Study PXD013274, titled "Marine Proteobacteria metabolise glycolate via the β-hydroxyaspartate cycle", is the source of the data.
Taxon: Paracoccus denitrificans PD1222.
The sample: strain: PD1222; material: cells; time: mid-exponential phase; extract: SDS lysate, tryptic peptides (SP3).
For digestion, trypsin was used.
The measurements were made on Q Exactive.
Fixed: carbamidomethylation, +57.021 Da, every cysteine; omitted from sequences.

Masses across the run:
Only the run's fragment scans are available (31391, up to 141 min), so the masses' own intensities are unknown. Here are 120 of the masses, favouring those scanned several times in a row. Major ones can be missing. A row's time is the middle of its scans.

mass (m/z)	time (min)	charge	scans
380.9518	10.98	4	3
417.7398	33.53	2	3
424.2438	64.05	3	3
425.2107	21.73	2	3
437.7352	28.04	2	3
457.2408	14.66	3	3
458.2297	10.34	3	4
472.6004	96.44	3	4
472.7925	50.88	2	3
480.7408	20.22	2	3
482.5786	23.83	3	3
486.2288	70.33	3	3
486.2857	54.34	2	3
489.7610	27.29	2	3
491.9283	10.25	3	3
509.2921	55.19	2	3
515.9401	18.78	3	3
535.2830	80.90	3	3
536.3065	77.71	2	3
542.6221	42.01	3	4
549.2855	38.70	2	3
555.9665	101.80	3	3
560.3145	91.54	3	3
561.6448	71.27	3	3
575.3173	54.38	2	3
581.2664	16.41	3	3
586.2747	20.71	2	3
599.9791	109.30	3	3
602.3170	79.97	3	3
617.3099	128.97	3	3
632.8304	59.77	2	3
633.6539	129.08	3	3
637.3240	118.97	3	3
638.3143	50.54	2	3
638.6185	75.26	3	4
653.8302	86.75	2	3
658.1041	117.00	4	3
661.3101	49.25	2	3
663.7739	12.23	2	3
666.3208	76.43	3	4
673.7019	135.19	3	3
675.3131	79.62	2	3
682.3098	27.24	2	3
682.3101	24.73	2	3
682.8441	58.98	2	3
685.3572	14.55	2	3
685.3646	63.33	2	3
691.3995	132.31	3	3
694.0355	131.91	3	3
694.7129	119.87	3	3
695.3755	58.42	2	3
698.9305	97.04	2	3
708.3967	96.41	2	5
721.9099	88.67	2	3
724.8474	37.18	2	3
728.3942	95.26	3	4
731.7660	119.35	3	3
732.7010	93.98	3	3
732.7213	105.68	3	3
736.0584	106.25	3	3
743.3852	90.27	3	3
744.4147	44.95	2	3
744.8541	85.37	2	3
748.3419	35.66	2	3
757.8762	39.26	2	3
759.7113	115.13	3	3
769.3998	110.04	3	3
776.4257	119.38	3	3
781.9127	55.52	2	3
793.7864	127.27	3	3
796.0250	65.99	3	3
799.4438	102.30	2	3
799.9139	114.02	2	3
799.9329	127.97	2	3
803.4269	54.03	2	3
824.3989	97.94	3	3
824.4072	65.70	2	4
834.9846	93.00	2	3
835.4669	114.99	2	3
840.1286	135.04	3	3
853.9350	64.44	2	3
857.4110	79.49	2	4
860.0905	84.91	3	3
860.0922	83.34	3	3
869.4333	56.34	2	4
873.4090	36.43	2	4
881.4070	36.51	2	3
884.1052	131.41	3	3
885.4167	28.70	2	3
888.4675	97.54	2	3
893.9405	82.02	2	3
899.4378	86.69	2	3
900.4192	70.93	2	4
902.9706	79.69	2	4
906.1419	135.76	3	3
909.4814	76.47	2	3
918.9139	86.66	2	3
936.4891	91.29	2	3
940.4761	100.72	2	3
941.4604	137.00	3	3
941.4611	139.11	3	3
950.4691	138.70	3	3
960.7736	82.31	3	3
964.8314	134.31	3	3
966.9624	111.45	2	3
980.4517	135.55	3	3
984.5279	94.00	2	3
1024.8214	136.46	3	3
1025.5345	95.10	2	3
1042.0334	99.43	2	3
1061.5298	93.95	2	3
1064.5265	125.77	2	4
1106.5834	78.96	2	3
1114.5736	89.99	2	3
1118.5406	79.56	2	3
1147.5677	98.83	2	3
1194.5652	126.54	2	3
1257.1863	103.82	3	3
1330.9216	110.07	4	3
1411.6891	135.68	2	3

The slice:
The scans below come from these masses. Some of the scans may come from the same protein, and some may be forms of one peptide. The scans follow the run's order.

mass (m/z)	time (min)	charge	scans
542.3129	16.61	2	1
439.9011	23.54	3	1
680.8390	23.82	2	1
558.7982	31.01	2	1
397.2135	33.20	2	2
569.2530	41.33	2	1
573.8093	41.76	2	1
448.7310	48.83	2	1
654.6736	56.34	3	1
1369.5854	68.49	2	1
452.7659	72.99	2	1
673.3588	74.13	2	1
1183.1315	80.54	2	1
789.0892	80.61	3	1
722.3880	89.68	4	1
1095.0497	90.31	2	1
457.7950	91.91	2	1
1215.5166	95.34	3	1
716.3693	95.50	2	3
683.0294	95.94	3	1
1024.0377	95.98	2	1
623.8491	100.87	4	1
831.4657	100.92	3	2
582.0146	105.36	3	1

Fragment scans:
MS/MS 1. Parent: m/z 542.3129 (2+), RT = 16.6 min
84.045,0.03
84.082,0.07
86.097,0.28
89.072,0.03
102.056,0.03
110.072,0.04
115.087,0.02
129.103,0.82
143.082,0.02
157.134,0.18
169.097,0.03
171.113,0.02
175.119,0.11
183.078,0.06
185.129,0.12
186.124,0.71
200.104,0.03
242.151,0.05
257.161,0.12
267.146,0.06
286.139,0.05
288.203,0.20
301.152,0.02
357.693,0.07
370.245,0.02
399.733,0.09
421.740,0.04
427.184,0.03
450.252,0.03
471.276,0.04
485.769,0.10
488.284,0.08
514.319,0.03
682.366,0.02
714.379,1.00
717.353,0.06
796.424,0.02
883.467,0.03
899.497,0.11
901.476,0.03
Assignment: LAGKPEAEIR (confidence 99%)
From: Carbamoyl phosphate synthase large chain (carB, A1B380)
Fragment assignments:
ion	m/z
y6	714.38
int. GK	186.12
immonium L/I	86.10
y2	288.20
a2	157.13
int. AGK	257.16
b2	185.13
y8	899.50
y1	175.12
y9^2	485.77
y4	488.28
immonium K-NH3	84.08
y6^2	357.69
b3	242.15
y7^2	421.74
y8^2	450.25
int. PEAE	427.18
immonium E	102.06
immonium E-H2O	84.05
b4	370.25
b8	796.42

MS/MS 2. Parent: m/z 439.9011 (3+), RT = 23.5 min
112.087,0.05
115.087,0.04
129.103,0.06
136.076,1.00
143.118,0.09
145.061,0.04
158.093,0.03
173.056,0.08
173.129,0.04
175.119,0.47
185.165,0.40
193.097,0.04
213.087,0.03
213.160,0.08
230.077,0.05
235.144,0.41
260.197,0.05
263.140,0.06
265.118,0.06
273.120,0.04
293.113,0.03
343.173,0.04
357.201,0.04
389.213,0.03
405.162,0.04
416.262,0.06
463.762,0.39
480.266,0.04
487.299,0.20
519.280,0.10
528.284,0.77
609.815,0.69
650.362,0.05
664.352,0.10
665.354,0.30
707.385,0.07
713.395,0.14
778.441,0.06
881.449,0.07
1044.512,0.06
Assignment: VYEGRPNIVDR (confidence 99%)
From: Carbamoyl phosphate synthase large chain (carB, A1B380)
Fragment assignments:
ion	m/z
immonium Y	136.08
y9^2	528.28
y10^2	609.82
y1	175.12
a2	235.14
int. IV-CO	185.17
y8^2	463.76
y6	713.40
y9-H2O^2	519.28
int. IV	213.16
b2	263.14
int. YE-CO	265.12
immonium R-NH3	112.09
b6-NH3^2	343.17
y2-NH3	273.12
y6^2	357.20
y1-NH3	158.09
int. YE	293.11
y3	389.21

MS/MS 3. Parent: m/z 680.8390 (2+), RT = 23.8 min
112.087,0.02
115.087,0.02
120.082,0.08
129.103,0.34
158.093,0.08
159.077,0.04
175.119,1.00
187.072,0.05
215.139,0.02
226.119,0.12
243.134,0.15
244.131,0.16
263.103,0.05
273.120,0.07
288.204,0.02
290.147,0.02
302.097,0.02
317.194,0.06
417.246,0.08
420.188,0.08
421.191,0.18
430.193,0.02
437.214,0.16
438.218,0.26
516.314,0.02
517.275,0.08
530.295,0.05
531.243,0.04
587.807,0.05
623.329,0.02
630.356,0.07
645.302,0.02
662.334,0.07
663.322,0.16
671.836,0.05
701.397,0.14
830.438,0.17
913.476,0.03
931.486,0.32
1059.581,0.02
Assignment: DADKTEALAEAAR (confidence 99%)
From: Carbamoyl phosphate synthase large chain (carB, A1B380)
Fragment assignments:
ion	m/z
y1	175.12
y9	931.49
y8	830.44
int. DK	244.13
y7	701.40
y5	517.28
y1-NH3	158.09
y6	630.36
y3	317.19
b2	187.07
y10^2	530.30
y11^2	587.81
prec-H2O^2	671.84
b5	531.24
a2	159.08
y9-H2O	913.48
y10	1059.58
b3	302.10
y12^2	623.33
immonium R-NH3	112.09
b4	430.19

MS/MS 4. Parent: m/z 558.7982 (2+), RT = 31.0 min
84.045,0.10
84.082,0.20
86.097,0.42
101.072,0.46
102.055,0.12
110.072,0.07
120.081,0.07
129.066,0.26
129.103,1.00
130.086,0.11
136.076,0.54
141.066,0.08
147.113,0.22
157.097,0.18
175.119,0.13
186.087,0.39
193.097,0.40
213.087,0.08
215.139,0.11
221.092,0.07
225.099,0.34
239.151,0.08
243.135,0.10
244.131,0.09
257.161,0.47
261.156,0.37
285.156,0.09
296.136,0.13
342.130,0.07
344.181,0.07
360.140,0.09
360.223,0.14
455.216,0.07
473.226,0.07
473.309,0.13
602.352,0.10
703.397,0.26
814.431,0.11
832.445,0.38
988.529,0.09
Assignment: GAGVETELVNK (confidence 99%)
From: Carbamoyl phosphate synthase large chain (carB, A1B380)
Fragment assignments:
ion	m/z
y1-H2O	129.10
a4	257.16
a2	101.07
immonium L/I	86.10
b3	186.09
y7	832.45
y2	261.16
y6	703.40
b2	129.07
y1	147.11
immonium K-NH3	84.08
int. GV	157.10
y3	360.22
y4	473.31
immonium E	102.06
int. EL-CO	215.14
y1-NH3	130.09
y7-H2O	814.43
int. EL	243.14
y5	602.35
immonium E-H2O	84.05
y9	988.53
b4	285.16
y2-NH3	244.13
int. ETE	360.14
int. ETEL	473.23
int. TEL	344.18
int. ETE-H2O	342.13

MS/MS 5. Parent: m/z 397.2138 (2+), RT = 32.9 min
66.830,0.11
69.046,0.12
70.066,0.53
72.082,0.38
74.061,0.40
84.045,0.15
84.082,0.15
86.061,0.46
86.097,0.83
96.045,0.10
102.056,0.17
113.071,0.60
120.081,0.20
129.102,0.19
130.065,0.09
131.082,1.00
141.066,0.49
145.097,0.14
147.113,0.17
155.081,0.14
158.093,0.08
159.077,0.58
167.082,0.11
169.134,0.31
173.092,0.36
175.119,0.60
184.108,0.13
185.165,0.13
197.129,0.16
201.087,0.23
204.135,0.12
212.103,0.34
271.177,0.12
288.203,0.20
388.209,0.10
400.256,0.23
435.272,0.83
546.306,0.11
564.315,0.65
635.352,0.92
Assignment: GTAEFLR (confidence 99%)
From: Carbamoyl phosphate synthase large chain (carB, A1B380)
Fragment assignments:
ion	m/z
a2	131.08
y5	635.35
y3	435.27
immonium L/I	86.10
y4	564.32
y1	175.12
b2	159.08
b2-H2O	141.07
immonium T	74.06
int. TA	173.09
b3-H2O	212.10
int. AE	201.09
immonium F	120.08
y2	288.20
immonium E	102.06
immonium E-H2O	84.05
int. TA-H2O	155.08
int. TA-CO	145.10
y2-NH3	271.18
y4-H2O	546.31
prec-H2O^2	388.21
y1-NH3	158.09

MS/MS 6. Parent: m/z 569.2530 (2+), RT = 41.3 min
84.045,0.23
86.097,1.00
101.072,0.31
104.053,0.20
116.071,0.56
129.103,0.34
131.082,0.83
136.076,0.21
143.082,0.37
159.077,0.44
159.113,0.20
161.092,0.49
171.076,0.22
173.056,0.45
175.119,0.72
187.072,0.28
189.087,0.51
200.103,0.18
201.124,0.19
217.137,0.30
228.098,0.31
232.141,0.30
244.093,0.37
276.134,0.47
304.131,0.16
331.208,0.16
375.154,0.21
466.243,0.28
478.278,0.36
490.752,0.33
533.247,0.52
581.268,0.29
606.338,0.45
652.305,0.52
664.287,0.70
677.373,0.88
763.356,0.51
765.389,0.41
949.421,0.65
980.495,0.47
Assignment: STGEVMGWDR (confidence 99%)
From: Carbamoyl phosphate synthase large chain (carB, A1B380)
Fragment assignments:
ion	m/z
y1	175.12
y5	664.29
y8	949.42
y4	533.25
b2	189.09
y6	763.36
a2	161.09
b3-H2O	228.10
immonium E-H2O	84.05
b2-H2O	171.08
b4	375.15
immonium M	104.05

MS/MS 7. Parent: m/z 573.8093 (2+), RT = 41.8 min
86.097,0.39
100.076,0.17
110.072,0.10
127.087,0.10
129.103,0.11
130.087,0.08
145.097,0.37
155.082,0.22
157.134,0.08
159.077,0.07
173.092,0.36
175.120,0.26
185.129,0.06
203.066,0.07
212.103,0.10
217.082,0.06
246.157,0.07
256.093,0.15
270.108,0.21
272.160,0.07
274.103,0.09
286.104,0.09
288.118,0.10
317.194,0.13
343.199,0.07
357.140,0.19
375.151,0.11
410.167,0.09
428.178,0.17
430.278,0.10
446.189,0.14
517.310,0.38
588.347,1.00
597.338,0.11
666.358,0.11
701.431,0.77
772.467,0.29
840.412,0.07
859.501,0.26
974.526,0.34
Assignment: ATDSAIASIAAR (confidence 99%)
From: Carbamoyl phosphate synthase large chain (carB, A1B380)
Fragment assignments:
ion	m/z
y6	588.35
y7	701.43
immonium L/I	86.10
y5	517.31
a2	145.10
b2	173.09
y10	974.53
y8	772.47
y1	175.12
y9	859.50
b2-H2O	155.08
b3-H2O	270.11
b4-H2O	357.14
b5-H2O	428.18
int. DSA-H2O	256.09
b5	446.19
y3	317.19
b4	375.15
y4	430.28
b3	288.12
int. DSA	274.10
int. AI-CO	157.13
int. SAIA	343.20
int. DS	203.07
int. SA	159.08
y2	246.16
int. SAI	272.16
int. TD	217.08
int. AI	185.13

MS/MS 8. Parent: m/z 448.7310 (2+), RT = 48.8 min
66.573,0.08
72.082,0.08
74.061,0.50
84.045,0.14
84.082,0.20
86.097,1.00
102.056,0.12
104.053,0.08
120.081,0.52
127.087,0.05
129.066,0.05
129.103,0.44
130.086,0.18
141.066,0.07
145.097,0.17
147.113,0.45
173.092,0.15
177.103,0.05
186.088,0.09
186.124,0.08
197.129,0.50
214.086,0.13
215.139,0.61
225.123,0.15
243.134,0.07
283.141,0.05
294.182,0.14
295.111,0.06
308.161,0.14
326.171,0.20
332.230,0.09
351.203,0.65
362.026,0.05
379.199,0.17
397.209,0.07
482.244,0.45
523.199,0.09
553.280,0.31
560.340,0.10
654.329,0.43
Assignment: ELTAMGFK (confidence 99%)
From: Carbamoyl phosphate synthase large chain (carB, A1B380)
Fragment assignments:
ion	m/z
immonium L/I	86.10
y3	351.20
a2	215.14
immonium F	120.08
immonium T	74.06
y4	482.24
y1	147.11
y1-H2O	129.10
y6	654.33
y5	553.28
b3-H2O	326.17
immonium K-NH3	84.08
y1-NH3	130.09
int. TA-CO	145.10
int. TA	173.09
b2-H2O	225.12
y2	294.18
immonium E-H2O	84.05
a1	102.06
immonium M	104.05
b4-H2O	397.21
b2	243.13

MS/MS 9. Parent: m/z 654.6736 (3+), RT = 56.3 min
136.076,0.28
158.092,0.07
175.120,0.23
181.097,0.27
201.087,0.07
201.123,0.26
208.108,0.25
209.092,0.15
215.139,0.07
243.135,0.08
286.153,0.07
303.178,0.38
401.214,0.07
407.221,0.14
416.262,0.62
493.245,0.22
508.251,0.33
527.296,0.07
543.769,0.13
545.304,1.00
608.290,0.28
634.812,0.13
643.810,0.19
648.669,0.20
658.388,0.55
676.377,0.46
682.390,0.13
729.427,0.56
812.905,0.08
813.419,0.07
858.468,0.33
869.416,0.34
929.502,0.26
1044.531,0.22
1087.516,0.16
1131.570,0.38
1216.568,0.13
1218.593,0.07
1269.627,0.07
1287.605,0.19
Assignment: QPINGIAHSDAEAIEIAGR (confidence 99%)
From: Carbamoyl phosphate synthase large chain (carB, A1B380)
Fragment assignments:
ion	m/z
y5	545.30
y4	416.26
y7	729.43
y6	658.39
b7-H2O	676.38
y11	1131.57
y3	303.18
y8	858.47
b10-H2O^2	508.25
b12-H2O^2	608.29
y9	929.50
b2-H2O	208.11
y1	175.12
y10	1044.53
b5-NH3	493.25
prec-H2O^3	648.67
b13-NH3	1287.61
b13-H2O^2	643.81
b11-NH3	1087.52
b2-NH3	209.09
b8-H2O^2	407.22
b12-NH3	1216.57
y12^2	634.81
b11-H2O^2	543.77
int. IE	243.14
int. AE	201.09
y1-NH3	158.09
y5-H2O	527.30
y3-NH3	286.15
int. IE-CO	215.14

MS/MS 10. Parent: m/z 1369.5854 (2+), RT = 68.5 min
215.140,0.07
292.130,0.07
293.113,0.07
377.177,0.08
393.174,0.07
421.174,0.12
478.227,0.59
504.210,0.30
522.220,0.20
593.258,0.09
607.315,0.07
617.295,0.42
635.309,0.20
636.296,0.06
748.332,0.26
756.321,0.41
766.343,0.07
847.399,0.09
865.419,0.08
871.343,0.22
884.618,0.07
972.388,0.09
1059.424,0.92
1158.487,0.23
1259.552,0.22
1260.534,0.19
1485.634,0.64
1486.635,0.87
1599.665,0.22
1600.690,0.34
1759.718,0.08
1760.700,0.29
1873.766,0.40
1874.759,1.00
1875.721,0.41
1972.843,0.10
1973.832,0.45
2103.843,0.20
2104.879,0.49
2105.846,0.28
Assignment: AGYETIMVNCNPETVSTDYDTSDR (confidence 99%)
From: Carbamoyl phosphate synthase large chain (carB, A1B380)
Fragment assignments:
ion	m/z
y9	1059.42
y13+i	1486.64
y13	1485.63
y4	478.23
b6-H2O	617.30
y6	756.32
y16	1873.77
b5-H2O	504.21
b7-H2O	748.33
y10	1158.49
y11	1259.55
y14	1599.67
y7	871.34
b5	522.22
y18	2103.84
b6	635.31
b4	421.17
y17	1972.84
y5	593.26
y8	972.39
b8-H2O	847.40
y15	1759.72
y3	377.18
b8	865.42
int. TI	215.14
a6	607.32
int. YE	293.11
b7	766.34
b3	292.13

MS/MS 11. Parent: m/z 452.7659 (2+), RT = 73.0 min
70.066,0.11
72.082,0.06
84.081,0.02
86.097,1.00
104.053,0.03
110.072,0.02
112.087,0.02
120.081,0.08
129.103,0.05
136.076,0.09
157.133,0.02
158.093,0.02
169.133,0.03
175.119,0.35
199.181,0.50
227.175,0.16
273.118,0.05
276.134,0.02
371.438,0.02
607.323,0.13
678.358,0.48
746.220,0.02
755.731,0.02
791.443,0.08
Assignment: LLAGFLDR (confidence 85%)
From: Transcriptional regulator, TetR family (Pden_4681, A1BB48)
Fragment assignments:
ion	m/z
immonium L/I	86.10
a2	199.18
y6	678.36
y1	175.12
b2	227.18
y5	607.32
immonium F	120.08
y7	791.44
y2-NH3	273.12
y1-NH3	158.09
int. AGF	276.13
immonium R-NH3	112.09

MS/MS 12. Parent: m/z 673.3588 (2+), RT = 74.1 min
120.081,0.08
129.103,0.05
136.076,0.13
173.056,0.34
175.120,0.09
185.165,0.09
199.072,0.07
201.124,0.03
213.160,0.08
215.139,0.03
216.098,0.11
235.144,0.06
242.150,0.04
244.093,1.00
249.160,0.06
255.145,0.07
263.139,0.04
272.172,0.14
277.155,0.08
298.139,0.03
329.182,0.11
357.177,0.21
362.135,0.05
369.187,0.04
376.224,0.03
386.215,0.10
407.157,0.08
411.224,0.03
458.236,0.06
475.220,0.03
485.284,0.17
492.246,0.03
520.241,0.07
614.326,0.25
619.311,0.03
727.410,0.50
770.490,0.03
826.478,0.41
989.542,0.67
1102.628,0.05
Assignment: DGAIYVLEVNPR (confidence 99%)
From: Carbamoyl phosphate synthase large chain (carB, A1B380)
Fragment assignments:
ion	m/z
b3	244.09
y8	989.54
y6	727.41
y7	826.48
b2	173.06
y5	614.33
b4	357.18
y4	485.28
y2	272.17
immonium Y	136.08
a3	216.10
a4	329.18
y3	386.22
y1	175.12
int. VL-CO	185.17
int. VL	213.16
int. IY	277.16
b5	520.24
y2-NH3	255.15
int. IY-CO	249.16
int. YV-CO	235.14
y9	1102.63
y3-NH3	369.19
int. YV	263.14
int. GAI	242.15
a5	492.25
b6	619.31
int. IYV	376.22

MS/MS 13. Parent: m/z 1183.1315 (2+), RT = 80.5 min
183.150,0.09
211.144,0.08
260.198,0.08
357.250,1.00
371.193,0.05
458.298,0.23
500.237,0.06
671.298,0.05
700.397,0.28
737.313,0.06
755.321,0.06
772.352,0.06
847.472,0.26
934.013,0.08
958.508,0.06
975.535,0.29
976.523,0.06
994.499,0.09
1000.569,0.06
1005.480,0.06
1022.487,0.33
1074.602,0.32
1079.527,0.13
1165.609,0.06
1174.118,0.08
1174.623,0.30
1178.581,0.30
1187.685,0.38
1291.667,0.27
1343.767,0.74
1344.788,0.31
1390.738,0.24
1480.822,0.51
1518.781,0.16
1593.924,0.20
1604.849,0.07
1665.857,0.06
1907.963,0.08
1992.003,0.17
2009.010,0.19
Assignment: IEQENGTLHGVIVQFGGQTPLK (confidence 99%)
From: Carbamoyl phosphate synthase large chain (carB, A1B380)
Fragment assignments:
ion	m/z
y3	357.25
y13	1343.77
y14	1480.82
y11	1187.69
b9	1022.49
y10	1074.60
b11	1178.58
prec-NH3^2	1174.62
y9	975.54
y7	700.40
b12	1291.67
y8	847.47
b13	1390.74
y4	458.30
y15	1593.92
b19	2009.01
b19-NH3	1992.00
b14	1518.78
b10	1079.53
int. PL-CO	183.15
a9	994.50
b18	1907.96
int. PL	211.14
y2	260.20
prec-H2O^2	1174.12
y9-NH3	958.51
b15	1665.86
b7	772.35
b4	500.24
b9-NH3	1005.48
b7-NH3	755.32
b3	371.19
b6	671.30

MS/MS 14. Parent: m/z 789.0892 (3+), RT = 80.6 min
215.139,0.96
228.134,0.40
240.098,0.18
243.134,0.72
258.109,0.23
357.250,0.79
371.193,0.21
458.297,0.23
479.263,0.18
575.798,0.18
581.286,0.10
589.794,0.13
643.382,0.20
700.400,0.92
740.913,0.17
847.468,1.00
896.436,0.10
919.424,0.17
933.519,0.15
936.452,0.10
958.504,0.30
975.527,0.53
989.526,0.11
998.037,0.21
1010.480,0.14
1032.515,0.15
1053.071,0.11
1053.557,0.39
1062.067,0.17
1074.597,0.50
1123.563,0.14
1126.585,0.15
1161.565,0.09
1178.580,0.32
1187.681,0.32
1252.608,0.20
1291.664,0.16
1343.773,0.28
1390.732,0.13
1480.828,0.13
The same neutral mass as scan 13, in a different charge state and at about the same time. The peaks in common include that scan's y4, y7, y8, y9, y10, y11, y13 and y14.
Assignment: IEQENGTLHGVIVQFGGQTPLK (confidence 99%)
From: Carbamoyl phosphate synthase large chain (carB, A1B380)
Fragment assignments:
ion	m/z
y8	847.47
a2	215.14
y7	700.40
y3	357.25
b2	243.13
y9	975.53
y10	1074.60
int. VQ	228.13
y20-NH3^2	1053.56
b11	1178.58
y11	1187.68
y9-NH3	958.50
y13	1343.77
int. EQ	258.11
y4	458.30
b3	371.19
y19^2	998.04
y6	643.38
int. EQ-H2O	240.10
y9-H2O^2	479.26
y20^2	1062.07
y14^2	740.91
b12	1291.66
y18^2	933.52
y21^2	1126.59
b13	1390.73
y14	1480.83
b11^2	589.79
y20-H2O^2	1053.07
y19-NH3^2	989.53
b11-NH3^2	581.29
b11-NH3	1161.57

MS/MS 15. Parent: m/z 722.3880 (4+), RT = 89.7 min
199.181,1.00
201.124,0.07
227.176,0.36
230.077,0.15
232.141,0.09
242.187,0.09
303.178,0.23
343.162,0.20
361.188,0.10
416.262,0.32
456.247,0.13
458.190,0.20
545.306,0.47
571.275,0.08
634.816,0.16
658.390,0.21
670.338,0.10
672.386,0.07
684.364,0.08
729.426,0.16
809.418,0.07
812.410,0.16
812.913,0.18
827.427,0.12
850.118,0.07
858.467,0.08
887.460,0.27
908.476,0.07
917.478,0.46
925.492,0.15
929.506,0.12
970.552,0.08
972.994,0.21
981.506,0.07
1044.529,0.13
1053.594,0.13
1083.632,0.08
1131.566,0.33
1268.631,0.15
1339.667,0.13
Relative to scan 9, this peptide measures about 924.52 Da heavier. The peaks in common include that scan's y5, y6, y7, y8, y9, y10, y11 and y12^2.
Assignment: LLNDLDLKQPINGIAHSDAEAIEIAGR (confidence 99%)
From: Carbamoyl phosphate synthase large chain (carB, A1B380)
Fragment assignments:
ion	m/z
a2	199.18
y5	545.31
y18^2	917.48
b2	227.18
y11	1131.57
y4	416.26
y25^3	887.46
y3	303.18
y6	658.39
y19-NH3^2	972.99
int. LND	343.16
int. NDLD	458.19
y16^2+i	812.91
y12^2	634.82
y7	729.43
y16^2	812.41
int. ND	230.08
y12	1268.63
y13	1339.67
b4	456.25
y10	1044.53
b9	1053.59
y9	929.51
y13^2	670.34
y2	232.14
int. LK	242.19
b6	684.36
y8	858.47
y19^2	981.51
y18-H2O^2	908.48

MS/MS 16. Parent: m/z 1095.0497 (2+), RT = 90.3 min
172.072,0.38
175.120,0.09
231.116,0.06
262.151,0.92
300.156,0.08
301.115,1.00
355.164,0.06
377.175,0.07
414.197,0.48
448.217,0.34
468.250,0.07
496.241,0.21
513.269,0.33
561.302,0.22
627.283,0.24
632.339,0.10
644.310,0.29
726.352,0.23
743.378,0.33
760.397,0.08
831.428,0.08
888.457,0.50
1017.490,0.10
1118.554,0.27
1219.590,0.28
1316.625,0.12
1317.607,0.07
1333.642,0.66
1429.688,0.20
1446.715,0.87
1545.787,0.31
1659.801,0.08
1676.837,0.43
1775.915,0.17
Assignment: NGEIVMVLNTTEGAQAIADSR (confidence 99%)
From: Carbamoyl phosphate synthase large chain (carB, A1B380)
Fragment assignments:
ion	m/z
b3	301.12
y2	262.15
y14	1446.72
y13	1333.64
y9	888.46
b4	414.20
y16	1676.84
b2	172.07
y4	448.22
b7	743.38
b5	513.27
y15	1545.79
b6	644.31
y12	1219.59
y11	1118.55
b6-NH3	627.28
b7-NH3	726.35
y5	561.30
b5-NH3	496.24
b14	1429.69
y17	1775.92
y13-NH3	1316.63
y6	632.34
y10	1017.49
y1	175.12
int. GEI	300.16
y8	831.43
y7	760.40
y16-NH3	1659.80
y3	377.18
int. VM	231.12

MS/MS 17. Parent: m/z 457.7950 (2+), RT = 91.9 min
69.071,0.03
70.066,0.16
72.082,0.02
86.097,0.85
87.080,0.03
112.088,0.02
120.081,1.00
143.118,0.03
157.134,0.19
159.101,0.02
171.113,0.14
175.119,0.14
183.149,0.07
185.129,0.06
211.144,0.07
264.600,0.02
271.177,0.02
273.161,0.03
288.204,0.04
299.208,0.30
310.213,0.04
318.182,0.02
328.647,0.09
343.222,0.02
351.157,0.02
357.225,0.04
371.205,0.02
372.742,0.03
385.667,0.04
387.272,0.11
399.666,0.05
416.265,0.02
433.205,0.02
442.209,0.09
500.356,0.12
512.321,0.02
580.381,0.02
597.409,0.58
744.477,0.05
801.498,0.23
Assignment: IGFPLVIR (confidence 99%)
From: Carbamoyl phosphate synthase large chain (carB, A1B380)
Fragment assignments:
ion	m/z
immonium F	120.08
immonium L/I	86.10
y5	597.41
y5^2	299.21
y7	801.50
immonium P	70.07
b2	171.11
y1	175.12
y4	500.36
y3	387.27
int. PL	211.14
int. PL-CO	183.15
y6	744.48
y2	288.20
int. PLV	310.21
a2	143.12
y6^2	372.74
y5-NH3	580.38
y2-NH3	271.18
immonium V	72.08
b3	318.18
immonium R-NH3	112.09

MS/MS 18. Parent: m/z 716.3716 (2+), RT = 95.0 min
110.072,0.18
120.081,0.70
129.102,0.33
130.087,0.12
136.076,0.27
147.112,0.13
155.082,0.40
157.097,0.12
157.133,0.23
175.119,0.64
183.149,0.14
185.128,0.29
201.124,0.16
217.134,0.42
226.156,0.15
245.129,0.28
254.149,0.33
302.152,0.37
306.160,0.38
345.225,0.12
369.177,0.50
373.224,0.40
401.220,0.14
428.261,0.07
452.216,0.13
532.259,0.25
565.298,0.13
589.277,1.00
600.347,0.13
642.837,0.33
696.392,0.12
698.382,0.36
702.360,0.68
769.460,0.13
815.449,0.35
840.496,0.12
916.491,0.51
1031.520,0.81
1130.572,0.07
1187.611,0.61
Assignment: FPGVDTLLGPEMR (confidence 99%)
From: Carbamoyl phosphate synthase large chain (carB, A1B380)
Fragment assignments:
ion	m/z
y5	589.28
y9	1031.52
immonium F	120.08
y6	702.36
y1	175.12
y11	1187.61
y8	916.49
int. PGVD	369.18
a2	217.13
int. PG	155.08
a4	373.22
y2	306.16
b3	302.15
y7	815.45
int. GV-CO	129.10
int. PGV	254.15
y12^2	642.84
b2	245.13
y4	532.26
b4	401.22
int. GV	157.10

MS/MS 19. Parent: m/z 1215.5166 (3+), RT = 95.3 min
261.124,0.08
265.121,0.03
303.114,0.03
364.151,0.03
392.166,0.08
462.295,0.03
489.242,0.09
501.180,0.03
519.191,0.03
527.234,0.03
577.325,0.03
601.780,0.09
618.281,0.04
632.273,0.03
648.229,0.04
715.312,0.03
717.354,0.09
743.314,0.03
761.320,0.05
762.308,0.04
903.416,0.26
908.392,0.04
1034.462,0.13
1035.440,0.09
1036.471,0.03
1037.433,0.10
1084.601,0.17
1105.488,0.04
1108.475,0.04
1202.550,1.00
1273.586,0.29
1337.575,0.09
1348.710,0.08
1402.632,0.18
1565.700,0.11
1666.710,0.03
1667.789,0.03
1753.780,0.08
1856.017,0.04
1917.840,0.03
Assignment: IDTCAAEFEAQTPYMYSTYEAPAMGEVENEAR (confidence 99%)
From: Carbamoyl phosphate synthase large chain (carB, A1B380)
Fragment assignments:
ion	m/z
y11	1202.55
y12	1273.59
y8	903.42
y13	1402.63
y9	1034.46
y14	1565.70
b9	1037.43
y6	717.35
b12	1337.58
y11^2	601.78
y4	489.24
int. PYM	392.17
y16	1753.78
int. PY	261.12
b7	761.32
b8	908.39
y10	1105.49
b10	1108.48
y5	618.28
b7-H2O	743.31
int. CAA	303.11
int. TY	265.12
int. YEA	364.15
b6	632.27

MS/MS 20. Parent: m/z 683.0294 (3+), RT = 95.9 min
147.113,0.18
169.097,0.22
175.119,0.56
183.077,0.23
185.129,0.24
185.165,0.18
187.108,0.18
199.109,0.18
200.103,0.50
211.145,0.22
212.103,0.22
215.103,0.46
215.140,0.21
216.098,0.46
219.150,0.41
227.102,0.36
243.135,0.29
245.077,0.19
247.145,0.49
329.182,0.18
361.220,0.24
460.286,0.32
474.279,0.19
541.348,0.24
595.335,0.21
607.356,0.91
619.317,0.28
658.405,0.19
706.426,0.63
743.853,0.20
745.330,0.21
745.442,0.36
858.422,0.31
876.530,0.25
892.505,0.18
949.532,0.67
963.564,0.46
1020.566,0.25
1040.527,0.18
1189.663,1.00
Assignment: AQMGAGTQLPESGLVFVSVR (confidence 99%)
From: Carbamoyl phosphate synthase large chain (carB, A1B380)
Fragment assignments:
ion	m/z
y11	1189.66
y5	607.36
y6	706.43
y1	175.12
b2	200.10
int. VF	247.15
y9	963.56
int. VF-CO	219.15
int. PE	227.10
y4	460.29
b9	858.42
y8	876.53
y3	361.22
b2-NH3	183.08
int. LP	211.15
int. VS-H2O	169.10
y11^2	595.34
b8	745.33
int. VS	187.11
int. PE-CO	199.11

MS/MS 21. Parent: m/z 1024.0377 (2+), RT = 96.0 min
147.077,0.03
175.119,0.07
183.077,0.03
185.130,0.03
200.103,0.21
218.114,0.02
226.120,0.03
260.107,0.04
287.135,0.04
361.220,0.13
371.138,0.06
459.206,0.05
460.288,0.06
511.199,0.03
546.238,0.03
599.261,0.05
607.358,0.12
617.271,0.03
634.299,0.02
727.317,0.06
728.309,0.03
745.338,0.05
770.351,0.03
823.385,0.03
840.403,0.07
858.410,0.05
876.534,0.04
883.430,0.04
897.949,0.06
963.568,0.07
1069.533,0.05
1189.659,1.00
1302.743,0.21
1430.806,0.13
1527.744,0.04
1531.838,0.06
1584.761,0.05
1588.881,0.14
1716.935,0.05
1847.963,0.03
The same neutral mass as scan 20, at another charge and at about the same time. The peaks in common include scan 20's b9, y1, y3, y4, y5, y8, y9 and y11.
Assignment: AQMGAGTQLPESGLVFVSVR (confidence 99%)
From: Carbamoyl phosphate synthase large chain (carB, A1B380)
Fragment assignments:
ion	m/z
y11	1189.66
y12	1302.74
b2	200.10
y15	1588.88
y3	361.22
y13	1430.81
y5	607.36
b9-H2O	840.40
y1	175.12
y9	963.57
b4-NH3	371.14
y14	1531.84
y4	460.29
b8-H2O	727.32
b9	858.41
b8	745.34
b7-H2O	599.26
b5	459.21
y17	1716.94
y8	876.53
int. GTQ	287.14
int. QM	260.11
y18	1847.96
b7	617.27
b8-NH3	728.31
b2-NH3	183.08

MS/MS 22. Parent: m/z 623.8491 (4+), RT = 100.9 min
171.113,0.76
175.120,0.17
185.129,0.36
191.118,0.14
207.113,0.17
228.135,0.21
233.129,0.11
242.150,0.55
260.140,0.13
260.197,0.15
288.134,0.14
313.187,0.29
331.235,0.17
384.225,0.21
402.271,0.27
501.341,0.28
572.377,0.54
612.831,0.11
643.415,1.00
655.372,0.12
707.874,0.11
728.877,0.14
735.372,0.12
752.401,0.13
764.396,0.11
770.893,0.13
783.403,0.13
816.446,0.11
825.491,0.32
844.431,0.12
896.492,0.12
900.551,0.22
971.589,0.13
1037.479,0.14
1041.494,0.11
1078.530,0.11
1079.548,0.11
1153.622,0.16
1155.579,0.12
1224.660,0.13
Assignment: AVALNDKIPYYTTAAGSIAAVAAIK (confidence 90%)
From: Carbamoyl phosphate synthase large chain (carB, A1B380)
Fragment assignments:
ion	m/z
y7	643.42
b2	171.11
b3	242.15
y6	572.38
int. AL	185.13
b8	825.49
int. AAVA	313.19
y5	501.34
y4	402.27
y10	900.55
int. LN	228.14
y3	331.24
y2	260.20
y11	971.59
b14-H2O^2	752.40

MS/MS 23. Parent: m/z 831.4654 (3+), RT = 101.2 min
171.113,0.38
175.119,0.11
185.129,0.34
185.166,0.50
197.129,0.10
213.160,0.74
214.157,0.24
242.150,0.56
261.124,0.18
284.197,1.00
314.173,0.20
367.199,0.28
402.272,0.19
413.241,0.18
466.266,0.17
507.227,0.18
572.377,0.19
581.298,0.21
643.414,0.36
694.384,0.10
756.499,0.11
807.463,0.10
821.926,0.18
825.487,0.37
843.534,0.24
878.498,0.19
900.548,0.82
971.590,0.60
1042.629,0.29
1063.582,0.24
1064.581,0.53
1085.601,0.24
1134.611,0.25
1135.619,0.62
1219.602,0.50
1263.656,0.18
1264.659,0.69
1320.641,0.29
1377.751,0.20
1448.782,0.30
Same neutral mass as scan 22, in a different charge state and at about the same time. Shared peaks include that scan's b2, b3, b8, y4, y6, y7, y10 and y11.
Assignment: AVALNDKIPYYTTAAGSIAAVAAIK (confidence 99%)
From: Carbamoyl phosphate synthase large chain (carB, A1B380)
Fragment assignments:
ion	m/z
y10	900.55
y11	971.59
b3	242.15
b2	171.11
b8	825.49
y7	643.41
y12	1042.63
y9	843.53
b10	1085.60
a3	214.16
y6	572.38
y4	402.27
b8^2	413.24
y8	756.50
b7-H2O	694.38
Further peaks fit a co-eluting peptide: VIAIEAGQAIIDVGYK (2+), giving b2 213.16, b3 284.20, y3 367.20, y4 466.27, y5 581.30, y7 807.46, y8 878.50, y10 1063.58, y11 1134.61, y12 1263.66

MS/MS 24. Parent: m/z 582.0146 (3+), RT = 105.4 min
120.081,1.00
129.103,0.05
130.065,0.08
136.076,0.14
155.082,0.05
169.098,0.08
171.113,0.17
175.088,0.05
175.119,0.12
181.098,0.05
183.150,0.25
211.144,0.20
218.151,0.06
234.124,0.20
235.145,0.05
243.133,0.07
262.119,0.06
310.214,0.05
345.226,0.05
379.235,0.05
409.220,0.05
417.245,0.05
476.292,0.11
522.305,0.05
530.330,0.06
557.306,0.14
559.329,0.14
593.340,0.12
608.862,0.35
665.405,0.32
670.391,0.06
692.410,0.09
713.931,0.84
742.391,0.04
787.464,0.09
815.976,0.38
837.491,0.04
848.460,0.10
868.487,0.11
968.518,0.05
Relative to scan 17, this peptide measures about 829.45 Da heavier. The peaks in common include scan 17's b2 and y1. Shifted by that mass, divided by the ion's charge: that scan's y5^2 to 713.93 (y13^2 here), y6^2 to 787.46 (y14^2 here).
Assignment: IGFPLVIRPSYVLGGR (confidence 99%)
From: Carbamoyl phosphate synthase large chain (carB, A1B380)
Fragment assignments:
ion	m/z
immonium F	120.08
y13^2	713.93
y15^2	815.98
y11^2	608.86
y12^2	665.41
int. PL-CO	183.15
int. PL	211.14
b2	171.11
y10^2	559.33
immonium Y	136.08
y1	175.12
y13^3	476.29
y8	848.46
y14^2	787.46
int. PLV	310.21

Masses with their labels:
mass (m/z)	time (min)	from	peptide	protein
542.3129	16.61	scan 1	LAGKPEAEIR	carB
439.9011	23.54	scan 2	VYEGRPNIVDR	carB
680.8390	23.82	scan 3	DADKTEALAEAAR	carB
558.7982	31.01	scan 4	GAGVETELVNK	carB
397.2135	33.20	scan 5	GTAEFLR	carB
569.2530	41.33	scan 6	STGEVMGWDR	carB
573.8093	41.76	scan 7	ATDSAIASIAAR	carB
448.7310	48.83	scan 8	ELTAMGFK	carB
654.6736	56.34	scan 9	QPINGIAHSDAEAIEIAGR	carB
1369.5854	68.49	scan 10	AGYETIMVNCNPETVSTDYDTSDR	carB
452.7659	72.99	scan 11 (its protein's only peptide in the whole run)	LLAGFLDR	Transcriptional regulator, TetR family (A1BB48) (rests on one peptide)
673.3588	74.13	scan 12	DGAIYVLEVNPR	carB
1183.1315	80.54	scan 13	IEQENGTLHGVIVQFGGQTPLK	carB
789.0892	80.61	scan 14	IEQENGTLHGVIVQFGGQTPLK	carB
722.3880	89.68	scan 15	LLNDLDLKQPINGIAHSDAEAIEIAGR	carB
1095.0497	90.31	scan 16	NGEIVMVLNTTEGAQAIADSR	carB
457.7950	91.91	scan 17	IGFPLVIR	carB
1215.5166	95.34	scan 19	IDTCAAEFEAQTPYMYSTYEAPAMGEVENEAR	carB
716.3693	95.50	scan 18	FPGVDTLLGPEMR	carB
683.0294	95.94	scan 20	AQMGAGTQLPESGLVFVSVR	carB
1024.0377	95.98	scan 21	AQMGAGTQLPESGLVFVSVR	carB
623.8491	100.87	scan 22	AVALNDKIPYYTTAAGSIAAVAAIK	carB
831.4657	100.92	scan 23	AVALNDKIPYYTTAAGSIAAVAAIK	carB
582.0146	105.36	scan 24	IGFPLVIRPSYVLGGR	carB

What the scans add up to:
- Scans 1, 2, 3, 4, 5, 6, 7, 8, 9, 10, 12, 13, 14, 15, 16, 17, 18, 19, 20, 21, 22, 23 and 24: 20 peptides of Carbamoyl phosphate synthase large chain (carB, A1B380). These scans cover residues 515-524, 539-570, 607-630, 647-668, 700-742, 853-864, 875-886, 940-962, 971-1011, 1017-1045, 1048-1068 and 1072-1096 of its 1110 residues.